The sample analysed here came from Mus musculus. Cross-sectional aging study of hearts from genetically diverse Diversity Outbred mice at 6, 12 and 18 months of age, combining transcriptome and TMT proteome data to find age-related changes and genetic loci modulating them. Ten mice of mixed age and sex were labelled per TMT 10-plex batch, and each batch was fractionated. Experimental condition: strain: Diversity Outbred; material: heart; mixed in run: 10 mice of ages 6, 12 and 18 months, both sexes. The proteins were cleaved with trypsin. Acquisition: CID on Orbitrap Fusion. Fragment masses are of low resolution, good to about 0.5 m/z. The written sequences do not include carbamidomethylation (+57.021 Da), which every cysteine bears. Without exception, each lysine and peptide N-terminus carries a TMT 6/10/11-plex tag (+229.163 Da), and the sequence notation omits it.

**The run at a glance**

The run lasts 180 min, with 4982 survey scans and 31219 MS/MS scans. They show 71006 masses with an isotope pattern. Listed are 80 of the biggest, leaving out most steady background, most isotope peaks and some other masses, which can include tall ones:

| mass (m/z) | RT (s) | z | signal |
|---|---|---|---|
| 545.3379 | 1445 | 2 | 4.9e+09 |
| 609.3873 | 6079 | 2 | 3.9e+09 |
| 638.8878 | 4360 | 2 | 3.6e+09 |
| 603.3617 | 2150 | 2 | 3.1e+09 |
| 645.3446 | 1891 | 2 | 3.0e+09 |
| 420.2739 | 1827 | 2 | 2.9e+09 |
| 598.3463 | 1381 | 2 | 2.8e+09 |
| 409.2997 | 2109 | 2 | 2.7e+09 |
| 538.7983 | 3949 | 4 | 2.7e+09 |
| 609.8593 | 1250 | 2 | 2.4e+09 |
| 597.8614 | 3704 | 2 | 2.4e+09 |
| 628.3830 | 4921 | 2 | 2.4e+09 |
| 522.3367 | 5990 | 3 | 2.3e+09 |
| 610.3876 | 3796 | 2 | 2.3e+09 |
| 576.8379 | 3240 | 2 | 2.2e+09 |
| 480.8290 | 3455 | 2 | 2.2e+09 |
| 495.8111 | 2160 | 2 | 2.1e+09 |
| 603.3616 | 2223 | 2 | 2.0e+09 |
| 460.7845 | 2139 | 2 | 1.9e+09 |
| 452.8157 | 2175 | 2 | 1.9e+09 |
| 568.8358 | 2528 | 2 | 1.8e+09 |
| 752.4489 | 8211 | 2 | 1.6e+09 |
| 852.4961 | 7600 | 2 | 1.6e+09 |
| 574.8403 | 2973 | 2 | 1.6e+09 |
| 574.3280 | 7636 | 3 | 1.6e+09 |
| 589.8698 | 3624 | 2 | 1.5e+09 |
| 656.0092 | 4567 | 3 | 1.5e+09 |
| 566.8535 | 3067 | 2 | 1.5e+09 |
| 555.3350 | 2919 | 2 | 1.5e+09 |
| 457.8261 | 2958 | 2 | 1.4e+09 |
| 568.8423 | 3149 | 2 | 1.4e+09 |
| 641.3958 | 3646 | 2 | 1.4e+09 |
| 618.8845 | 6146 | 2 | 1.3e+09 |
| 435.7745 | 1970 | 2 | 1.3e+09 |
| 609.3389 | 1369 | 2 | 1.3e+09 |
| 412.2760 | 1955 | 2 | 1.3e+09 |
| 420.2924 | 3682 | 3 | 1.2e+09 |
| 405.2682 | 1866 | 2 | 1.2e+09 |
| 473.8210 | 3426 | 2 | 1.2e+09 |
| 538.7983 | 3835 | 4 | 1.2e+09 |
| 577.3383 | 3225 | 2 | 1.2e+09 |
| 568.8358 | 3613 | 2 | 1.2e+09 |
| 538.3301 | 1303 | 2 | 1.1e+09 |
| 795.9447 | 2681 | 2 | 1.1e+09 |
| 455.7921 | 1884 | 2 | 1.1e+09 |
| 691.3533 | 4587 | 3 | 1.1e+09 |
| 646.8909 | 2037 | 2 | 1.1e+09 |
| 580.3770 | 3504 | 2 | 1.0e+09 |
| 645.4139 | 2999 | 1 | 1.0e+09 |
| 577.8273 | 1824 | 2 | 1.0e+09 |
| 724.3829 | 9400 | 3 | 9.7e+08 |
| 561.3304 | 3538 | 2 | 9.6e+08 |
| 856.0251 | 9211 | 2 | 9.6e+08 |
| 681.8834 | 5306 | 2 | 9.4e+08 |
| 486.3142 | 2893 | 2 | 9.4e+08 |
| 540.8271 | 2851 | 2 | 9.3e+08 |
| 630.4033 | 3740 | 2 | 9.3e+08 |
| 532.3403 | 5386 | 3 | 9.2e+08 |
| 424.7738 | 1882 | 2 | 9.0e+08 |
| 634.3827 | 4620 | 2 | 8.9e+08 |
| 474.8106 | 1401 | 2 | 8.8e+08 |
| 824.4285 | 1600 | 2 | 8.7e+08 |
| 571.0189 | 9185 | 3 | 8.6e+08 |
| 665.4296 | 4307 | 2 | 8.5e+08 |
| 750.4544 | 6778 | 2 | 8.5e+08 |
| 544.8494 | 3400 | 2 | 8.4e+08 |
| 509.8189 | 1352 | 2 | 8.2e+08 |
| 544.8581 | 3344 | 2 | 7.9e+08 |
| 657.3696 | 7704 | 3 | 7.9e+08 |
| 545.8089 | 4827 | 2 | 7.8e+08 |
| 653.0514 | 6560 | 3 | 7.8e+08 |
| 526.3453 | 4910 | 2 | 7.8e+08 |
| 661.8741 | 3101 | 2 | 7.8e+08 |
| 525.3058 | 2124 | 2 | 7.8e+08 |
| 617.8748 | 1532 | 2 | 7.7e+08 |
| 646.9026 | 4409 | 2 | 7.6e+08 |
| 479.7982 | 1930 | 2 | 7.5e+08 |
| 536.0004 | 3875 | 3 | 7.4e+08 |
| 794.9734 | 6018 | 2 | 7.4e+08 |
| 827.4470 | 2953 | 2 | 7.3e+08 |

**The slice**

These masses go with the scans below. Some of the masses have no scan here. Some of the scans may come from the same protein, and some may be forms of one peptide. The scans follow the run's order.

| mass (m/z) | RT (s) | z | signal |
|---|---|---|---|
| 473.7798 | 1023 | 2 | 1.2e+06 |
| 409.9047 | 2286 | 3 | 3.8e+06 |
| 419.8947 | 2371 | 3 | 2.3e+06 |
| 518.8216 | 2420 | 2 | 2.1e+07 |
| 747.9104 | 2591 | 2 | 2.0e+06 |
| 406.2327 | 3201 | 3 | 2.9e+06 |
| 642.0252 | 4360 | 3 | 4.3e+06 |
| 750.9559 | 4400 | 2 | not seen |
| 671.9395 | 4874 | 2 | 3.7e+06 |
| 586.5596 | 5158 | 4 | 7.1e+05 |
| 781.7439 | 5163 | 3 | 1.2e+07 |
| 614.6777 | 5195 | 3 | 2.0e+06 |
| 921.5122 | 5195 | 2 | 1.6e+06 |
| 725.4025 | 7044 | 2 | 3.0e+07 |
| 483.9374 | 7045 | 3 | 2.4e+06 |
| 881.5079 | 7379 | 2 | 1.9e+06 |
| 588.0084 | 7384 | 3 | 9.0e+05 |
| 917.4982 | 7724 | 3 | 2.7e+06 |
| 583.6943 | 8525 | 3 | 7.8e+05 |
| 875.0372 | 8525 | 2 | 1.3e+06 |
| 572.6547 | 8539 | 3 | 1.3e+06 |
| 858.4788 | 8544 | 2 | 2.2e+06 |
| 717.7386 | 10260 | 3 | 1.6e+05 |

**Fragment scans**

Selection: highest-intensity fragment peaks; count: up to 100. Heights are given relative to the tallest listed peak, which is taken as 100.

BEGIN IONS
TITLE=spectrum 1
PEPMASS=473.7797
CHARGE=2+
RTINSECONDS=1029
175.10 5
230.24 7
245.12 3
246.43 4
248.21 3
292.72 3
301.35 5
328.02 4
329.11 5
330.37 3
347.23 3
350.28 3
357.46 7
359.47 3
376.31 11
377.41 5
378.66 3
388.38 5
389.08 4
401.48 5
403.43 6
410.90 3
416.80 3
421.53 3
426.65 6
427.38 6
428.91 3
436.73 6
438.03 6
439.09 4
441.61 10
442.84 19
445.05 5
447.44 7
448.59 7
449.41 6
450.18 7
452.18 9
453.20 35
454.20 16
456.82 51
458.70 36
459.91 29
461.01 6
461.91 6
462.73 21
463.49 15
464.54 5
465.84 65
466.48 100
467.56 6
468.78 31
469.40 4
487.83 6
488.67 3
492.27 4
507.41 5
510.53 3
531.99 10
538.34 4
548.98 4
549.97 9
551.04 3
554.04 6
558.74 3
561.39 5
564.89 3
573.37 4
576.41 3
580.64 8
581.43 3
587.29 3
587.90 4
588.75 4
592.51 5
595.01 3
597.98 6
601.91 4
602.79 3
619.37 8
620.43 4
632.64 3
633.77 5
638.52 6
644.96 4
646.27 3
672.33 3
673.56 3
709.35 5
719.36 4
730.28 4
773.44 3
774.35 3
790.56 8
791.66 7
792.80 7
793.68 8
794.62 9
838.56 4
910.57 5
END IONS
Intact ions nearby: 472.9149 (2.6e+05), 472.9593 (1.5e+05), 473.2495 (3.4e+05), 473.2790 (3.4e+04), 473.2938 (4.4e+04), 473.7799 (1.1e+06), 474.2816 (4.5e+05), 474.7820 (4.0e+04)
Rank 1: no confident match

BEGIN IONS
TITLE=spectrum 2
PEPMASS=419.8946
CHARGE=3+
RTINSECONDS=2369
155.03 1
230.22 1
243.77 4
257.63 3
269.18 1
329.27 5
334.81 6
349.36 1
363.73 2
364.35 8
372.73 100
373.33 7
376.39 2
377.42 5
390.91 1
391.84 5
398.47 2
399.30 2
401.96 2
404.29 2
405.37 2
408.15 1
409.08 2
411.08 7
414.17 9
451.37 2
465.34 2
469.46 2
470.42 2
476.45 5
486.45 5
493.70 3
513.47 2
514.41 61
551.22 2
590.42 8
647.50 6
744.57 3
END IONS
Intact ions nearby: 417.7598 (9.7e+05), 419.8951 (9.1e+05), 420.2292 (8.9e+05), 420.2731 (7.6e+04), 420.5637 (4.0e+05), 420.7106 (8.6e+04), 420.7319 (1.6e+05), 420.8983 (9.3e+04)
Rank 1: FHPGNFGPR (99%)
Source protein: Small ribosomal subunit protein mS25 (Mrps25, Q9D125)
Peak labels: y3 +GPR at 329.27 | y4 +F at 476.45 | y5 +N at 590.42 | y6 +G at 647.50 | y7 +P at 744.57 | y7^2 at 372.73 | b1 +F at 377.42 | b2 +H at 514.41 | b4^2 +PG at 334.81 | b5^2 +N at 391.84 | a2 at 486.45 | parent-H2O^3 at 414.17

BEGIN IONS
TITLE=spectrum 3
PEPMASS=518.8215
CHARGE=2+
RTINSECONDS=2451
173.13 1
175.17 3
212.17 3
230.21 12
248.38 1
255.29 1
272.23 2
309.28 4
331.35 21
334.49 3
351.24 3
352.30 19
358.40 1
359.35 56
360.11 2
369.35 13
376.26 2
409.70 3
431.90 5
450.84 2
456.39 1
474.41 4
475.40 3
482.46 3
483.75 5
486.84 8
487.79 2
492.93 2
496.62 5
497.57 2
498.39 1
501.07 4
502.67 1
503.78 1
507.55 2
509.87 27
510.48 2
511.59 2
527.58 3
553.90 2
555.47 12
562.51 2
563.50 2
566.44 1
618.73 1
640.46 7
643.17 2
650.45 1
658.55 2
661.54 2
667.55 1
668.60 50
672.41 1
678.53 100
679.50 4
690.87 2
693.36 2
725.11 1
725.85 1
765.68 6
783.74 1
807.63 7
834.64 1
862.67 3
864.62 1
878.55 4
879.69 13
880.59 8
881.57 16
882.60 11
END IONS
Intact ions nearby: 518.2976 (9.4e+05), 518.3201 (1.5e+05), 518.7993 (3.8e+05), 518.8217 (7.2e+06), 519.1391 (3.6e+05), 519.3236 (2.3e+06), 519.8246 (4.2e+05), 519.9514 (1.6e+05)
Rank 1: EPVLPPR (98%)
Source protein: NADH dehydrogenase [ubiquinone] 1 beta subcomplex subunit 6 (Ndufb6, Q3UIU2)
Peak labels: y1 +R at 175.17 | y3 +PP at 369.35 | y4 +L at 482.46 | y6 +PV at 678.53 | b1 +E at 359.35 | b3 +PV at 555.47 | b4 +L at 668.60 | b5 +P at 765.68 | b6 +P at 862.67 | y3-H2O at 351.24 | y3-NH3 at 352.30 | a1 at 331.35 | a3 at 527.58 | parent-H2O^2 at 509.87 | y6 isotope at 679.50

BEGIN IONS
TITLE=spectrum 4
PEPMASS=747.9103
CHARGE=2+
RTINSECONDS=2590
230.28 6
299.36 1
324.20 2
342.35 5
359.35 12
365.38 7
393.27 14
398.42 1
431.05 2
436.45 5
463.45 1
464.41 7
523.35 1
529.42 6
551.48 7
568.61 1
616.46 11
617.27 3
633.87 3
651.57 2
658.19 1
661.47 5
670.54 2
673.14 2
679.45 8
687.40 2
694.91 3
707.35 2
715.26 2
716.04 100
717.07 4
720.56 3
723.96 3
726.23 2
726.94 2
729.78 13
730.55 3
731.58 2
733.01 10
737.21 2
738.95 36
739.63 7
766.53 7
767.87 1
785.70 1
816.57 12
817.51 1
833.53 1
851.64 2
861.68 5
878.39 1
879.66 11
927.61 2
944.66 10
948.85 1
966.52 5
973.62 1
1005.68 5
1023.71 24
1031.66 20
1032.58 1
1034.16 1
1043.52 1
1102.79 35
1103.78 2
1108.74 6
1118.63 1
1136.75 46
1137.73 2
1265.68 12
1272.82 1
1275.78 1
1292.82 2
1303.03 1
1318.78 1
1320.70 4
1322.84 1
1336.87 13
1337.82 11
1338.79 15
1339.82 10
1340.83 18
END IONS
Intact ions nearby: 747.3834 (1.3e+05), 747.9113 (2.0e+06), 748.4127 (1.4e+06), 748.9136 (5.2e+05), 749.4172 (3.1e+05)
Rank 1: YASQSISGIPSR (99%)
Source protein: Anti-HIV-1 reverse transcriptase single-chain variable (Igkv5-39, Q65ZI1)
Peak labels: y3 +PSR at 359.35 | y5 +GI at 529.42 | y6 +S at 616.46 | y8 +SI at 816.57 | y9 +Q at 944.66 | y10 +S at 1031.66 | y11 +A at 1102.79 | b1 +Y at 393.27 | b2 +A at 464.41 | b3 +S at 551.48 | b4 +Q at 679.45 | b5 +S at 766.53 | b6 +I at 879.66 | b7 +S at 966.52 | b8 +G at 1023.71 | b9 +I at 1136.75 | b11 +PS at 1320.70 | y3-NH3 at 342.35 | b4-H2O at 661.47 | b6-H2O at 861.68 | b8-H2O at 1005.68 | a2 at 436.45 | a4 at 651.57 | a9 at 1108.74 | parent-H2O^2 at 738.95 | y6 isotope at 617.27 | y8 isotope at 817.51 | y10 isotope at 1032.58 | y11 isotope at 1103.78 | b9 isotope at 1137.73

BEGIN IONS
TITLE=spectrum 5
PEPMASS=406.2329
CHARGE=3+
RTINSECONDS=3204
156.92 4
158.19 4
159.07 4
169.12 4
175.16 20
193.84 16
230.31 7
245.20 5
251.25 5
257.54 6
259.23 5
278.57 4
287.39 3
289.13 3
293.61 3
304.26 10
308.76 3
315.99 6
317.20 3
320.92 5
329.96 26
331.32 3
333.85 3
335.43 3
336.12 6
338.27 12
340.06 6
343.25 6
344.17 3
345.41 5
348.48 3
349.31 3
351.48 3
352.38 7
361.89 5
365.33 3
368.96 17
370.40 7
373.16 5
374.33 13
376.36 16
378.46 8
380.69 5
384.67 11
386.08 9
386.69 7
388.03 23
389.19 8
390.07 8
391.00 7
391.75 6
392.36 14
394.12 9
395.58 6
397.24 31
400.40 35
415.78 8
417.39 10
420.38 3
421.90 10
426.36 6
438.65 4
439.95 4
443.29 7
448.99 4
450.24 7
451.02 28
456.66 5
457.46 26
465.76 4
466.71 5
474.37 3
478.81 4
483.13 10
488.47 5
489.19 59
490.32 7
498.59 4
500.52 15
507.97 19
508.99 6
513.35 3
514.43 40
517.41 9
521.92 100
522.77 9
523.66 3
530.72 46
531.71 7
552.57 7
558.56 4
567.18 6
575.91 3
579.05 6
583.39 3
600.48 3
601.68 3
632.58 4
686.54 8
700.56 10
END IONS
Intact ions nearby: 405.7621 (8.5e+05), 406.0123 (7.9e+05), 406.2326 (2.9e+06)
Rank 1: RMWPLER (95%)
Source protein: NADH dehydrogenase [ubiquinone] 1 beta subcomplex subunit 6 (Ndufb6, Q3UIU2)
Peak labels: y1 +R at 175.16 | y2 +E at 304.26 | y3 +L at 417.39 | y4 +P at 514.43 | y5 +W at 700.56 | b1^2 +R at 193.84 | b2 +M at 517.41 | b5^2 +WPL at 457.46 | b6^2 +E at 521.92 | parent-H2O^3 at 400.40

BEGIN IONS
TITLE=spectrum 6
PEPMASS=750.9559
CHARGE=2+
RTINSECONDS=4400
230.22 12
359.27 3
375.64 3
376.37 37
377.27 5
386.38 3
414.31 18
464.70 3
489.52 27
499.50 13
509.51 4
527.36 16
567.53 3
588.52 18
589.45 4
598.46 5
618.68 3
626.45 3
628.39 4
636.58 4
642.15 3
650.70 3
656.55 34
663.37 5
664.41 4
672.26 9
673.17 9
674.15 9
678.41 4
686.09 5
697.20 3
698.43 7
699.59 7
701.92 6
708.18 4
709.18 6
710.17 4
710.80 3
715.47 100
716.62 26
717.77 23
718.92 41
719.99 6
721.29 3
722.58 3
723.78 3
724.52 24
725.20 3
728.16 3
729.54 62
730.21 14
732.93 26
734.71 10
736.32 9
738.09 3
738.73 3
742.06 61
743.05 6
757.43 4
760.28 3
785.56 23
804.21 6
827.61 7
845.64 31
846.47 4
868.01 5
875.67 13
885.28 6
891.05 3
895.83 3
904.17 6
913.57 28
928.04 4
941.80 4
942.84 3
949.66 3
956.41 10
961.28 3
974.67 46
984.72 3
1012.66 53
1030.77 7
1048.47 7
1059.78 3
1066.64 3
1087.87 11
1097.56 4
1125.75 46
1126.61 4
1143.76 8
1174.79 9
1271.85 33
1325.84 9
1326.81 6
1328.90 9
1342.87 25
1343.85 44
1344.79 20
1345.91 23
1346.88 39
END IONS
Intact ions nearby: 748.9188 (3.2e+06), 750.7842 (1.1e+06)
Rank 1: PSLEEQVIK (99%)
Source protein: Kinectin (Ktn1, Q61595)
Peak labels: y1 +K at 376.37 | y2 +I at 489.52 | y3 +V at 588.52 | y4 +Q at 716.62 | y5 +E at 845.64 | y6 +E at 974.67 | y7 +L at 1087.87 | y8 +S at 1174.79 | b2 +PS at 414.31 | b3 +L at 527.36 | b4 +E at 656.55 | b5 +E at 785.56 | b6 +Q at 913.57 | b7 +V at 1012.66 | b8 +I at 1125.75 | y5-H2O at 827.61 | b3-H2O at 509.51 | a2 at 386.38 | a3 at 499.50 | parent-H2O^2 at 742.06 | y1 isotope at 377.27 | y3 isotope at 589.45 | y5 isotope at 846.47 | b8 isotope at 1126.61

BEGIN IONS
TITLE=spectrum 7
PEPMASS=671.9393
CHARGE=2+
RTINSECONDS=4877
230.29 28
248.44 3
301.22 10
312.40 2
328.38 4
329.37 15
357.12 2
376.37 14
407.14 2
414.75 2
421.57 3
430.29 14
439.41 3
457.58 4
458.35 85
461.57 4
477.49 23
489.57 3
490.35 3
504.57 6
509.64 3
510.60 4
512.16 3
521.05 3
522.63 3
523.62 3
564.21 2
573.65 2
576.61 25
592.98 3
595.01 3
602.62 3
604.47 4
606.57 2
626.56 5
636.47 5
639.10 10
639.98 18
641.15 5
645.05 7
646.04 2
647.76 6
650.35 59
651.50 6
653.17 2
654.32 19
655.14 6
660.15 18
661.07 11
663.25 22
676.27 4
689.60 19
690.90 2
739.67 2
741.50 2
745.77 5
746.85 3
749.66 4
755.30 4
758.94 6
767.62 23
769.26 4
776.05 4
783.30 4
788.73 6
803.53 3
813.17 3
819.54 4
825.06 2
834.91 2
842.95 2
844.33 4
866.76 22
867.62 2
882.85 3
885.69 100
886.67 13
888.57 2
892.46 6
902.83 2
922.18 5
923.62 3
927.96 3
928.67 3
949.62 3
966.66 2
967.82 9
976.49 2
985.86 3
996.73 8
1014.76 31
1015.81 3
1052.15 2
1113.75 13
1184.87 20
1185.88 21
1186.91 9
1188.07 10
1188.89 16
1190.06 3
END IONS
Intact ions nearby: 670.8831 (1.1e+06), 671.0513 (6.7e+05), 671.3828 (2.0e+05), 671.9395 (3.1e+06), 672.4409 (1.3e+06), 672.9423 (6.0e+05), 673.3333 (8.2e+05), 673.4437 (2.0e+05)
Rank 1: VEPVLVTK (99%)
Source protein: Kinectin (Ktn1, Q61595)
Peak labels: y1 +K at 376.37 | y2 +T at 477.49 | y3 +V at 576.61 | y4 +L at 689.60 | y5 +V at 788.73 | y6 +P at 885.69 | y7 +E at 1014.76 | b1 +V at 329.37 | b2 +E at 458.35 | b5 +PVL at 767.62 | b6 +V at 866.76 | b7 +T at 967.82 | y7-H2O at 996.73 | b4-H2O at 636.47 | b5-H2O at 749.66 | b7-H2O at 949.62 | a1 at 301.22 | a2 at 430.29 | a4 at 626.56 | parent-H2O^2 at 663.25 | y6 isotope at 886.67 | y7 isotope at 1015.81

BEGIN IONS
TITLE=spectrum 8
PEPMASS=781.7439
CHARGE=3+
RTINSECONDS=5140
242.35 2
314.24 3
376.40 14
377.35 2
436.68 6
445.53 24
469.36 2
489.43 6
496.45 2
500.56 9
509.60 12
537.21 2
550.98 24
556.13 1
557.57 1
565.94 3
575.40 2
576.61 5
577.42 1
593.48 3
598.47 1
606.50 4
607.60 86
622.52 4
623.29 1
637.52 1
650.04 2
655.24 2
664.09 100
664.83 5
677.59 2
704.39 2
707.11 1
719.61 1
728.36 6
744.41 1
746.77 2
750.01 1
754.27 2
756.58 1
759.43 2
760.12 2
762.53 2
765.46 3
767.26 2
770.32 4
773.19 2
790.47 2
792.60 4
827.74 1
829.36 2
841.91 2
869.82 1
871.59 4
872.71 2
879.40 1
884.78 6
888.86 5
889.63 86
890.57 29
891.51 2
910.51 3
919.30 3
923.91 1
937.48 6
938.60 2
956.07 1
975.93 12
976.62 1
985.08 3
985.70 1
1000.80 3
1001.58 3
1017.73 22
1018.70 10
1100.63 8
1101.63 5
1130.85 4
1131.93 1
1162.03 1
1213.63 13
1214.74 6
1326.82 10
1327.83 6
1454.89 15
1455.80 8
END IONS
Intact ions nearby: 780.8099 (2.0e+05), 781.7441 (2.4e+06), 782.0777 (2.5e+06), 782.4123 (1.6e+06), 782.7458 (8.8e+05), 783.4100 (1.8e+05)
Rank 1: GGETSEM[Oxidation]YLIQPDTSIK (99%)
Source protein: Fibrinogen beta chain (Fgb, Q8K0E8)
Peak labels: y1 +K at 376.40 | y2 +I at 489.43 | y3 +S at 576.61 | y5 +DT at 792.60 | y6 +P at 889.63 | y6^2 at 445.53 | y7 +Q at 1017.73 | y7^2 at 509.60 | y8 +I at 1130.85 | y8^2 at 565.94 | y9^2 +L at 622.52 | y12^2 +EM[Oxidation]Y at 841.91 | b7 at 937.48 | b8 +Y at 1100.63 | b8^2 at 550.98 | b9 +L at 1213.63 | b9^2 at 607.60 | b10 +I at 1326.82 | b10^2 at 664.09 | b11 +Q at 1454.89 | b14^2 +PDT at 884.78 | y6-H2O at 871.59 | y7-H2O^2 at 500.56 | b16-H2O^2 at 975.93 | y1 isotope at 377.35 | y3 isotope at 577.42 | y6-H2O isotope at 872.71 | y6 isotope at 890.57 | b7 isotope at 938.60 | y7 isotope at 1018.70 | b8 isotope at 1101.63 | y8 isotope at 1131.93 | b9 isotope at 1214.74 | b10 isotope at 1327.83 | b11 isotope at 1455.80

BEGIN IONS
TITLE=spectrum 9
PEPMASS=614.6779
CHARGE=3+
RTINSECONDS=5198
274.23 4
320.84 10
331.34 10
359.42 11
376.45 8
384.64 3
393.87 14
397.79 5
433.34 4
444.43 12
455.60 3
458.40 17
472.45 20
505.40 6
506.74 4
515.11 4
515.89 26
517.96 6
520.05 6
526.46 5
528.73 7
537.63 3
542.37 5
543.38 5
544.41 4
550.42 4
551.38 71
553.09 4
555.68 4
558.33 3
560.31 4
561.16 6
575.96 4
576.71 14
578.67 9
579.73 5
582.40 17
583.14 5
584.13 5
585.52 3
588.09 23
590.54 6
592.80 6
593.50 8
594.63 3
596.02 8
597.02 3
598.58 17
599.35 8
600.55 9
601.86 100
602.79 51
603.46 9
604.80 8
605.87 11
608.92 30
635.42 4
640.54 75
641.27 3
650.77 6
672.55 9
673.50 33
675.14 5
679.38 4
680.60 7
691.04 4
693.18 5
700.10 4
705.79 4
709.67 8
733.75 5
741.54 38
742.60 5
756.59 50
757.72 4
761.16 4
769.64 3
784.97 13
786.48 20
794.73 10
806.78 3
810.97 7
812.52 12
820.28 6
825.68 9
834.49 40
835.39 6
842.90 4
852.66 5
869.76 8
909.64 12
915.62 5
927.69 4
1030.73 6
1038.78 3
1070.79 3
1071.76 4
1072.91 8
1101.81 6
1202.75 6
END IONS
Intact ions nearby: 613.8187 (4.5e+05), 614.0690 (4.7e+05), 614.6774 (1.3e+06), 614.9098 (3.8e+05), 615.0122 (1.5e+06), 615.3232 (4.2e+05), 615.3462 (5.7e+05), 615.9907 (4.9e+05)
Rank 1: TSSPALEDATPVLGVR (99%)
Source protein: FH1/FH2 domain-containing protein 3 (Fhod3, Q76LL6)
Peak labels: y2 +VR at 274.23 | y4 +LG at 444.43 | y6 +PV at 640.54 | y6^2 at 320.84 | y7 +T at 741.54 | y8 +A at 812.52 | y9 +D at 927.69 | b3 +TSS at 505.40 | b5 +PA at 673.50 | b6 +L at 786.48 | b6^2 at 393.87 | b7 +E at 915.62 | b7^2 at 458.40 | b8 +D at 1030.73 | b8^2 at 515.89 | b9 +A at 1101.81 | b9^2 at 551.38 | b10 +T at 1202.75 | b10^2 at 601.86 | b14^2 at 784.97 | b15^2 +V at 834.49 | y5-NH3 at 526.46 | y9-H2O at 909.64 | b15-H2O^2 at 825.68 | y3 or b1 at 331.34 | y15^2 or b13^2 at 756.59 | parent-H2O^3 at 608.92 | y7 isotope at 742.60

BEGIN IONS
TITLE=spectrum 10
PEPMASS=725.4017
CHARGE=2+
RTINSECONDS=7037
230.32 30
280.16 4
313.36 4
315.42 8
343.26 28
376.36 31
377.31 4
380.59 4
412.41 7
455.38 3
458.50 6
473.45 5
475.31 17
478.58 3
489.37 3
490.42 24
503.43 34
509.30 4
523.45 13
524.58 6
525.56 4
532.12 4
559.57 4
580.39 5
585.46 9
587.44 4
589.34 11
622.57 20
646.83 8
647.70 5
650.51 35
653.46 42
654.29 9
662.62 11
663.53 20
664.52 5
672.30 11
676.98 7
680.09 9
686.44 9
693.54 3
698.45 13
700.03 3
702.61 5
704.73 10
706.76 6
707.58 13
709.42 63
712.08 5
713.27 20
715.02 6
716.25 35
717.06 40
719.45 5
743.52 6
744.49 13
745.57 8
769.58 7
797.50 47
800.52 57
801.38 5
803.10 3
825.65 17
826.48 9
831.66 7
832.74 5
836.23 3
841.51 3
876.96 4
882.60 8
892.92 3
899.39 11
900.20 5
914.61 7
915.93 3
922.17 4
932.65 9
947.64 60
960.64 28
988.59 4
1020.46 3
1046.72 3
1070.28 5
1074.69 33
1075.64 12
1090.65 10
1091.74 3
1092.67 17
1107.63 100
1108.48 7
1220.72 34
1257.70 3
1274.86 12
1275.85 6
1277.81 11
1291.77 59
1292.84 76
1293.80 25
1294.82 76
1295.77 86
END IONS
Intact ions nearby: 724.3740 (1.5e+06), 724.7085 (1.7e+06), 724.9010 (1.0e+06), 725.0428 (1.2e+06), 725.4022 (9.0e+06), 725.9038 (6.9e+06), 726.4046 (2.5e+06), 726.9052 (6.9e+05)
Rank 1: LCFFYNK (99%)
Source protein: Afamin (Afm, O89020)
Peak labels: y1 +K at 376.36 | y2 +N at 490.42 | y3 +Y at 653.46 | y4 +F at 800.52 | y5 +F at 947.64 | y6 +C at 1107.63 | b1 +L at 343.26 | b2 +C at 503.43 | b3 +F at 650.51 | b4 +F at 797.50 | b5 +Y at 960.64 | b6 +N at 1074.69 | y2-NH3 at 473.45 | y6-NH3 at 1090.65 | a1 at 315.42 | a2 at 475.31 | a3 at 622.57 | parent-H2O^2 at 716.25 | y1 isotope at 377.31 | y3 isotope at 654.29 | y4 isotope at 801.38 | b6 isotope at 1075.64 | y6-NH3 isotope at 1091.74 | y6 isotope at 1108.48

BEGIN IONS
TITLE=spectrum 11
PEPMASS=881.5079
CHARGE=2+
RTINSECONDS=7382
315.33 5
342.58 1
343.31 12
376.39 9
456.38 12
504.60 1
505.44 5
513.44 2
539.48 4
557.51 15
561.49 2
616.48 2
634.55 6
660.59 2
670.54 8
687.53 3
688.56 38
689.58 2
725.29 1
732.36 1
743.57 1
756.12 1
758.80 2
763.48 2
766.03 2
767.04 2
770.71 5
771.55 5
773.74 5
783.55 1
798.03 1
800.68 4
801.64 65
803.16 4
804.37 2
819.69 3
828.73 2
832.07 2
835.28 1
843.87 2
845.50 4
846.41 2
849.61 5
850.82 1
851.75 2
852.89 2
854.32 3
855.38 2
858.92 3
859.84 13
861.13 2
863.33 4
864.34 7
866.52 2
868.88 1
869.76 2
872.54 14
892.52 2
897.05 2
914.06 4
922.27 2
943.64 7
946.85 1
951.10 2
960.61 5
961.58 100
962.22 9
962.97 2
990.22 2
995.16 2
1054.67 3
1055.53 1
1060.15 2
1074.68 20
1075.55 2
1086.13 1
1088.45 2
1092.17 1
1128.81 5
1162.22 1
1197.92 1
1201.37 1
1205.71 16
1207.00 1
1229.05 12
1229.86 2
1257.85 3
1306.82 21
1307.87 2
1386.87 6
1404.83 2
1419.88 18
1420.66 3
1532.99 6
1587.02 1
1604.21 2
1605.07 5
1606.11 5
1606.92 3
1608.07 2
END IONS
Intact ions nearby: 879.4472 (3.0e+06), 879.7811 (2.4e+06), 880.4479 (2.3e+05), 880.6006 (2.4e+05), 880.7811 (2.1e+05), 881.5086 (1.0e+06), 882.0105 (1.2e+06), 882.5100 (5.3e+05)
Rank 1: ILTMIPTEEEK (99%)
Source protein: FH1/FH2 domain-containing protein 3 (Fhod3, Q76LL6)
Peak labels: y1 +K at 376.39 | y2 +E at 505.44 | y3 +E at 634.55 | y4 +E at 763.48 | y6 +PT at 961.58 | y7 +I at 1074.68 | y8 +M at 1205.71 | y9 +T at 1306.82 | y10 +L at 1419.88 | b1 +I at 343.31 | b2 +L at 456.38 | b3 +T at 557.51 | b4 +M at 688.56 | b5 +I at 801.64 | b8 +PTE at 1128.81 | b9 +E at 1257.85 | b10 +E at 1386.87 | y3-H2O at 616.48 | y6-H2O at 943.64 | b3-H2O at 539.48 | b4-H2O at 670.54 | a1 at 315.33 | parent-H2O^2 at 872.54 | b4 isotope at 689.58 | y7 isotope at 1075.55 | y9 isotope at 1307.87

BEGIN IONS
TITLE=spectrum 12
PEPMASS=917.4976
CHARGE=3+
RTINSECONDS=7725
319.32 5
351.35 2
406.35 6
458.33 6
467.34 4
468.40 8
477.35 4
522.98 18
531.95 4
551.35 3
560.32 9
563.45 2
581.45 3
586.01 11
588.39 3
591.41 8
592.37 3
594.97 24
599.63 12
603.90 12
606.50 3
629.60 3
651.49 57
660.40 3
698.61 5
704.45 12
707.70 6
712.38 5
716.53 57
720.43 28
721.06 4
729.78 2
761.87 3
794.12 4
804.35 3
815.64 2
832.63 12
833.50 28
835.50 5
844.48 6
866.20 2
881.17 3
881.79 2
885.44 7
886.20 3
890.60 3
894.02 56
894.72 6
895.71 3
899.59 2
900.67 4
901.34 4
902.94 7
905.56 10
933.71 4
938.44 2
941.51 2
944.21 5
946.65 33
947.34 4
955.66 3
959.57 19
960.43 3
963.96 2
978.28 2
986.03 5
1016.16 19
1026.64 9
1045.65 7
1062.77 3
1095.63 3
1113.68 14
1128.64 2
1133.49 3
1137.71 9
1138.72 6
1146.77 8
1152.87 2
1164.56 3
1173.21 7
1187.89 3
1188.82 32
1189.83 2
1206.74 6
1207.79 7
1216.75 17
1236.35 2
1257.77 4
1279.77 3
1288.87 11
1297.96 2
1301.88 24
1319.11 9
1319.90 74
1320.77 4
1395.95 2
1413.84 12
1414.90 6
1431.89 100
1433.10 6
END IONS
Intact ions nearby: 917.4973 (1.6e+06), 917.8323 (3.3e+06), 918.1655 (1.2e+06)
Rank 1: YVVLQTEGSIPTSTVIINEASGSR (99%)
Source protein: Ketohexokinase (Khk, E9Q1Q9)
Peak labels: y3 +GSR at 319.32 | y4 +S at 406.35 | y5 +A at 477.35 | y6 +E at 606.50 | y7 +N at 720.43 | y8 +I at 833.50 | y9 +I at 946.65 | y11 +TV at 1146.77 | y14 +PTS at 1431.89 | y14^2 at 716.53 | b3 +YVV at 591.41 | b4 +L at 704.45 | b5 +Q at 832.63 | b6 +T at 933.71 | b7 +E at 1062.77 | b9 +GS at 1206.74 | b9^2 at 603.90 | b10 +I at 1319.90 | b16^2 at 959.57 | b17^2 +I at 1016.16 | b19^2 +NE at 1137.71 | b20^2 +A at 1173.21 | b23^2 +SGS at 1288.87 | y6-H2O at 588.39 | y14-H2O at 1413.84 | b9-H2O at 1188.82 | b10-H2O at 1301.88 | b15-H2O^2 at 894.02 | a3 at 563.45 | b21^2 or y12-NH3 at 1216.75 | b3 isotope at 592.37 | b10 isotope at 1320.77 | y14-H2O isotope at 1414.90

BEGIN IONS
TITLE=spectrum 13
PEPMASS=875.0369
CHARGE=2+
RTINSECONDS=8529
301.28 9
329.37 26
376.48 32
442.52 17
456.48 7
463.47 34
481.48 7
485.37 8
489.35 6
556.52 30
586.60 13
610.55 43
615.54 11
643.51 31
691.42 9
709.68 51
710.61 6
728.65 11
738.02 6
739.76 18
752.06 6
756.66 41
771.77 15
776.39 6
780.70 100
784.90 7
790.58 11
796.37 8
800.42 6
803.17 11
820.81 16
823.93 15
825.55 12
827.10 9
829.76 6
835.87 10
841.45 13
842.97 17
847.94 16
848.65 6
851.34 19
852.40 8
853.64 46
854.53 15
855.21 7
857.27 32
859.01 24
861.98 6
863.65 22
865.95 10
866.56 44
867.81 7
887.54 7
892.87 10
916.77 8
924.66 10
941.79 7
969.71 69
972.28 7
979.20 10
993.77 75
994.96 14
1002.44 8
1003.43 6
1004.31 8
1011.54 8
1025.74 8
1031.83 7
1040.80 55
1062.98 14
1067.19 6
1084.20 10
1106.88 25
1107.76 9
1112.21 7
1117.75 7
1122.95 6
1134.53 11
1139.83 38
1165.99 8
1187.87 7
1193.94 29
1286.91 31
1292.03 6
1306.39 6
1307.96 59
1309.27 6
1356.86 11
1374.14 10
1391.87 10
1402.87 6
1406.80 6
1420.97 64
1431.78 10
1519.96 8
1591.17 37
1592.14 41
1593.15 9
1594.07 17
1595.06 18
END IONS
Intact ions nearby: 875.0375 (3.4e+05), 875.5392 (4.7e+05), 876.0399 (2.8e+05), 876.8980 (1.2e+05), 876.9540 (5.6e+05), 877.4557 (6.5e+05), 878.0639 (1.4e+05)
Rank 1: VLNSINVAVFSK (99%)
Source protein: Afamin (Afm, O89020)
Peak labels: y1 +K at 376.48 | y2 +S at 463.47 | y3 +F at 610.55 | y4 +V at 709.68 | y5 +A at 780.70 | y7 +NV at 993.77 | y8 +I at 1106.88 | y9 +S at 1193.94 | y10 +N at 1307.96 | y11 +L at 1420.97 | b1 +V at 329.37 | b2 +L at 442.52 | b3 +N at 556.52 | b4 +S at 643.51 | b5 +I at 756.66 | b7 +NV at 969.71 | b8 +A at 1040.80 | b9 +V at 1139.83 | b10 +F at 1286.91 | b5-NH3 at 739.76 | b6-NH3 at 853.64 | b9-NH3 at 1122.95 | b11-NH3 at 1356.86 | a1 at 301.28 | a4 at 615.54 | a5 at 728.65 | a7 at 941.79 | y4 isotope at 710.61 | b6-NH3 isotope at 854.53 | y7 isotope at 994.96 | y8 isotope at 1107.76

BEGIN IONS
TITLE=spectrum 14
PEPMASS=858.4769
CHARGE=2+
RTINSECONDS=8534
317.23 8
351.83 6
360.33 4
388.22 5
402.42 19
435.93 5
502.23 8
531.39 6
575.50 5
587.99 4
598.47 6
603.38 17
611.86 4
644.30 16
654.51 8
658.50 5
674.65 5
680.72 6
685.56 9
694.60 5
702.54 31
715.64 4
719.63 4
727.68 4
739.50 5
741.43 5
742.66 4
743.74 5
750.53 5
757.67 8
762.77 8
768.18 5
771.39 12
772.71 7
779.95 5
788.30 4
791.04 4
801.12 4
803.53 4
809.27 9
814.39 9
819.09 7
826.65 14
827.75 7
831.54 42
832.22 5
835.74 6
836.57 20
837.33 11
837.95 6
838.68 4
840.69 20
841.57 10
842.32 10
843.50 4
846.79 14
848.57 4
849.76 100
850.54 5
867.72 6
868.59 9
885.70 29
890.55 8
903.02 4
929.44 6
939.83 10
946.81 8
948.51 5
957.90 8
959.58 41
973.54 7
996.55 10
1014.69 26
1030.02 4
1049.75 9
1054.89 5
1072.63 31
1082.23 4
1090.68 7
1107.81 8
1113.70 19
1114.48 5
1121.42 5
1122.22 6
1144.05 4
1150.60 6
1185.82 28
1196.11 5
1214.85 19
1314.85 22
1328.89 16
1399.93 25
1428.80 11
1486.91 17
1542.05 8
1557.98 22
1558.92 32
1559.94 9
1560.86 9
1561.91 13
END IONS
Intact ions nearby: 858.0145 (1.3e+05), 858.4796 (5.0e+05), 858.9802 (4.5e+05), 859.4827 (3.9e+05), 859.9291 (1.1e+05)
Rank 1: SANTVEQIIENLR (99%)
Source protein: 3-hydroxyisobutyryl-CoA hydrolase, mitochondrial (Hibch, Q8QZS1)
Peak labels: y3 +NLR at 402.42 | y4 +E at 531.39 | y6 +II at 757.67 | y7 +Q at 885.70 | y8 +E at 1014.69 | y9 +V at 1113.70 | y10 +T at 1214.85 | y11 +N at 1328.89 | y12 +A at 1399.93 | b1 +S at 317.23 | b4 +ANT at 603.38 | b5 +V at 702.54 | b6 +E at 831.54 | b7 +Q at 959.58 | b8 +I at 1072.63 | b9 +I at 1185.82 | b10 +E at 1314.85 | b11 +N at 1428.80 | b12 +L at 1542.05 | y6-H2O at 739.50 | y7-H2O at 867.72 | y7-NH3 at 868.59 | b5-NH3 at 685.56 | a2 at 360.33 | a4 at 575.50 | a6 at 803.53 | parent-H2O^2 at 849.76

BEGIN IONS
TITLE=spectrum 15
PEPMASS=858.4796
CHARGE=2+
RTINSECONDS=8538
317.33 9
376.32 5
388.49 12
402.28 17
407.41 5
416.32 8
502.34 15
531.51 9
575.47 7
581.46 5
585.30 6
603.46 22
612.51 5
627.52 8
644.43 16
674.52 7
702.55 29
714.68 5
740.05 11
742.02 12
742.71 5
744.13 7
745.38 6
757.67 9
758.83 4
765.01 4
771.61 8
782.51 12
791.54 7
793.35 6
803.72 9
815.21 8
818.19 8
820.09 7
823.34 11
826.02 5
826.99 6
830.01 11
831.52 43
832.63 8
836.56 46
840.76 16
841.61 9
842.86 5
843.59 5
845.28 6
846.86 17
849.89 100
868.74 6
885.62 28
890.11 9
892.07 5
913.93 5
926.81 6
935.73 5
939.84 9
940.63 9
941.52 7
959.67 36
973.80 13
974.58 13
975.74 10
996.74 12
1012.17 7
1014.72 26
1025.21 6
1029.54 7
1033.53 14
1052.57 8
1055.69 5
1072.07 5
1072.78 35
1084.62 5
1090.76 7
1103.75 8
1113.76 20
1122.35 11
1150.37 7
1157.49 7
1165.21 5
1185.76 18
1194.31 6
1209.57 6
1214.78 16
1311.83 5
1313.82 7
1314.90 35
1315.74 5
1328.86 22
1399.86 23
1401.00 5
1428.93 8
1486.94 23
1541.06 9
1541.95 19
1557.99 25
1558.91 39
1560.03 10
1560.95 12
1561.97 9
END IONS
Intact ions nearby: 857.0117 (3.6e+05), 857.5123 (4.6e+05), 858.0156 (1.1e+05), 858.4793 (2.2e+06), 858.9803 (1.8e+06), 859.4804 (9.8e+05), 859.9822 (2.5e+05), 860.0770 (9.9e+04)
The same precursor as scan 14 and at about the same time. Shared peaks include that scan's y4, y6, y7, y8, y9, y10, y11 and y12.
Rank 1: SANTVEQIIENLR (99%)
Source protein: 3-hydroxyisobutyryl-CoA hydrolase, mitochondrial (Hibch, Q8QZS1)
Peak labels: y3 +NLR at 402.28 | y4 +E at 531.51 | y5 +I at 644.43 | y6 +I at 757.67 | y7 +Q at 885.62 | y8 +E at 1014.72 | y9 +V at 1113.76 | y10 +T at 1214.78 | y11 +N at 1328.86 | y12 +A at 1399.86 | b1 +S at 317.33 | b2 +A at 388.49 | b3 +N at 502.34 | b4 +T at 603.46 | b5 +V at 702.55 | b6 +E at 831.52 | b7 +Q at 959.67 | b8 +I at 1072.78 | b9 +I at 1185.76 | b10 +E at 1314.90 | b11 +N at 1428.93 | b12 +L at 1541.95 | y5-NH3 at 627.52 | y11-NH3 at 1311.83 | b8-NH3 at 1055.69 | a4 at 575.47 | a5 at 674.52 | parent-H2O^2 at 849.89 | y6 isotope at 758.83 | b6 isotope at 832.63 | b10 isotope at 1315.74 | y12 isotope at 1401.00

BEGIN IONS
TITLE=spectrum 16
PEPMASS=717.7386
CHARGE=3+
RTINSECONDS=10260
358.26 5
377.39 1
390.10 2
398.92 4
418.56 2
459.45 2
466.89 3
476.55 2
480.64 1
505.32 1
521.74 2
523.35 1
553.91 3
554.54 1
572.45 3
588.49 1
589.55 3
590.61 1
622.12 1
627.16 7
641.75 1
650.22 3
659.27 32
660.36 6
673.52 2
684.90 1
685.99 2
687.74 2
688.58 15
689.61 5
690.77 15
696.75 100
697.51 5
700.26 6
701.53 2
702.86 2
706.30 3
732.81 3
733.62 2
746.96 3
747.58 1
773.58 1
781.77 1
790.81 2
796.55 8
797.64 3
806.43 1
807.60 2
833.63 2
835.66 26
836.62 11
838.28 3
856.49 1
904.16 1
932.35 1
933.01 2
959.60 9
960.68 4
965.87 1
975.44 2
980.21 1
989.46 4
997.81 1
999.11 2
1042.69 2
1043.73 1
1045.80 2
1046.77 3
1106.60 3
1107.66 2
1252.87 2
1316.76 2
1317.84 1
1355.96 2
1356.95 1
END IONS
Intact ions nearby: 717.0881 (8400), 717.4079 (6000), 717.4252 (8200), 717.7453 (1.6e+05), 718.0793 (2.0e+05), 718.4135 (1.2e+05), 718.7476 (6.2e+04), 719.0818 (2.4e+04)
Rank 1: FVLVFPLM[Oxidation]YHSLNGIR (99%)
Source protein: Succinate dehydrogenase cytochrome b560 subunit, mitochondrial (Sdhc, Q9CZB0)
Peak labels: y5 at 572.45 | y7 +HS at 796.55 | y7^2 at 398.92 | y8 +Y at 959.60 | y9 +M[Oxidation] at 1106.60 | y9^2 at 553.91 | y11 +PL at 1316.76 | y11^2 at 659.27 | b2 +FV at 476.55 | b3 +L at 589.55 | b4 +V at 688.58 | b5 +F at 835.66 | b7 +PL at 1045.80 | b10^2 +M[Oxidation]YH at 746.96 | b11^2 +S at 790.81 | a5 at 807.60 | b3 isotope at 590.61 | b4 isotope at 689.61 | y7 isotope at 797.64 | b5 isotope at 836.62 | y8 isotope at 960.68 | y9 isotope at 1107.66 | y11 isotope at 1317.84

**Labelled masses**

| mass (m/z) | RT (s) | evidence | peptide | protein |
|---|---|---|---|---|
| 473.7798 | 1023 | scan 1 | unknown | - |
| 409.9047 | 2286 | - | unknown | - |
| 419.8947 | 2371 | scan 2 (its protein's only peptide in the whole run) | FHPGNFGPR | Mrps25 (rests on one peptide) |
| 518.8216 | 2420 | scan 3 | EPVLPPR | Ndufb6 |
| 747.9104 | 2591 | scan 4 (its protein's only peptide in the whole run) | YASQSISGIPSR | Igkv5-39 (rests on one peptide) |
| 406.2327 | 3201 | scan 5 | RMWPLER | Ndufb6 |
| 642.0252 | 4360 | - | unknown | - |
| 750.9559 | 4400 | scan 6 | PSLEEQVIK | Ktn1 |
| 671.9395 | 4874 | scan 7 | VEPVLVTK | Ktn1 |
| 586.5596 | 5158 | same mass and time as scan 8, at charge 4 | GGETSEM[Oxidation]YLIQPDTSIK | Fgb |
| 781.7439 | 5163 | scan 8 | GGETSEM[Oxidation]YLIQPDTSIK | Fgb |
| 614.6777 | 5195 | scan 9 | TSSPALEDATPVLGVR | Fhod3 |
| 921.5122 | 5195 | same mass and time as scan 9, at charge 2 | TSSPALEDATPVLGVR | Fhod3 |
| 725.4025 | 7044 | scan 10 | LCFFYNK | Afm |
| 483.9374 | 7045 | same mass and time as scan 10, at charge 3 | LCFFYNK | Afm |
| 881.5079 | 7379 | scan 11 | ILTMIPTEEEK | Fhod3 |
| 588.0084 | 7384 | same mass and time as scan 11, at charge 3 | ILTMIPTEEEK | Fhod3 |
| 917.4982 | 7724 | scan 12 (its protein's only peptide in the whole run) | YVVLQTEGSIPTSTVIINEASGSR | Khk (rests on one peptide) |
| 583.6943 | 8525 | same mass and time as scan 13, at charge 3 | VLNSINVAVFSK | Afm |
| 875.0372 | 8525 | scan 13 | VLNSINVAVFSK | Afm |
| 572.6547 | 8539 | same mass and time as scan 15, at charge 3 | SANTVEQIIENLR | Hibch |
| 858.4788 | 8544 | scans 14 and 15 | SANTVEQIIENLR | Hibch |
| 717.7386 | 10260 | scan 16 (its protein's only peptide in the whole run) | FVLVFPLM[Oxidation]YHSLNGIR | Sdhc (rests on one peptide) |

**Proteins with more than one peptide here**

- Scans 3 and 5: 2 peptides of NADH dehydrogenase [ubiquinone] 1 beta subcomplex subunit 6 (Ndufb6, Q3UIU2). These scans cover residues 32-45 of its 128 residues.
- Scans 6 and 7: 2 peptides of Kinectin (Ktn1, Q61595). These scans cover residues 123-131 and 143-150 of its 1327 residues.
- Scans 9 and 11: 2 peptides of FH1/FH2 domain-containing protein 3 (Fhod3, Q76LL6). These scans cover residues 1158-1168 and 1475-1490 of its 1578 residues.
- Scans 10 and 13: 2 peptides of Afamin (Afm, O89020). These scans cover residues 123-129 and 234-245 of its 608 residues.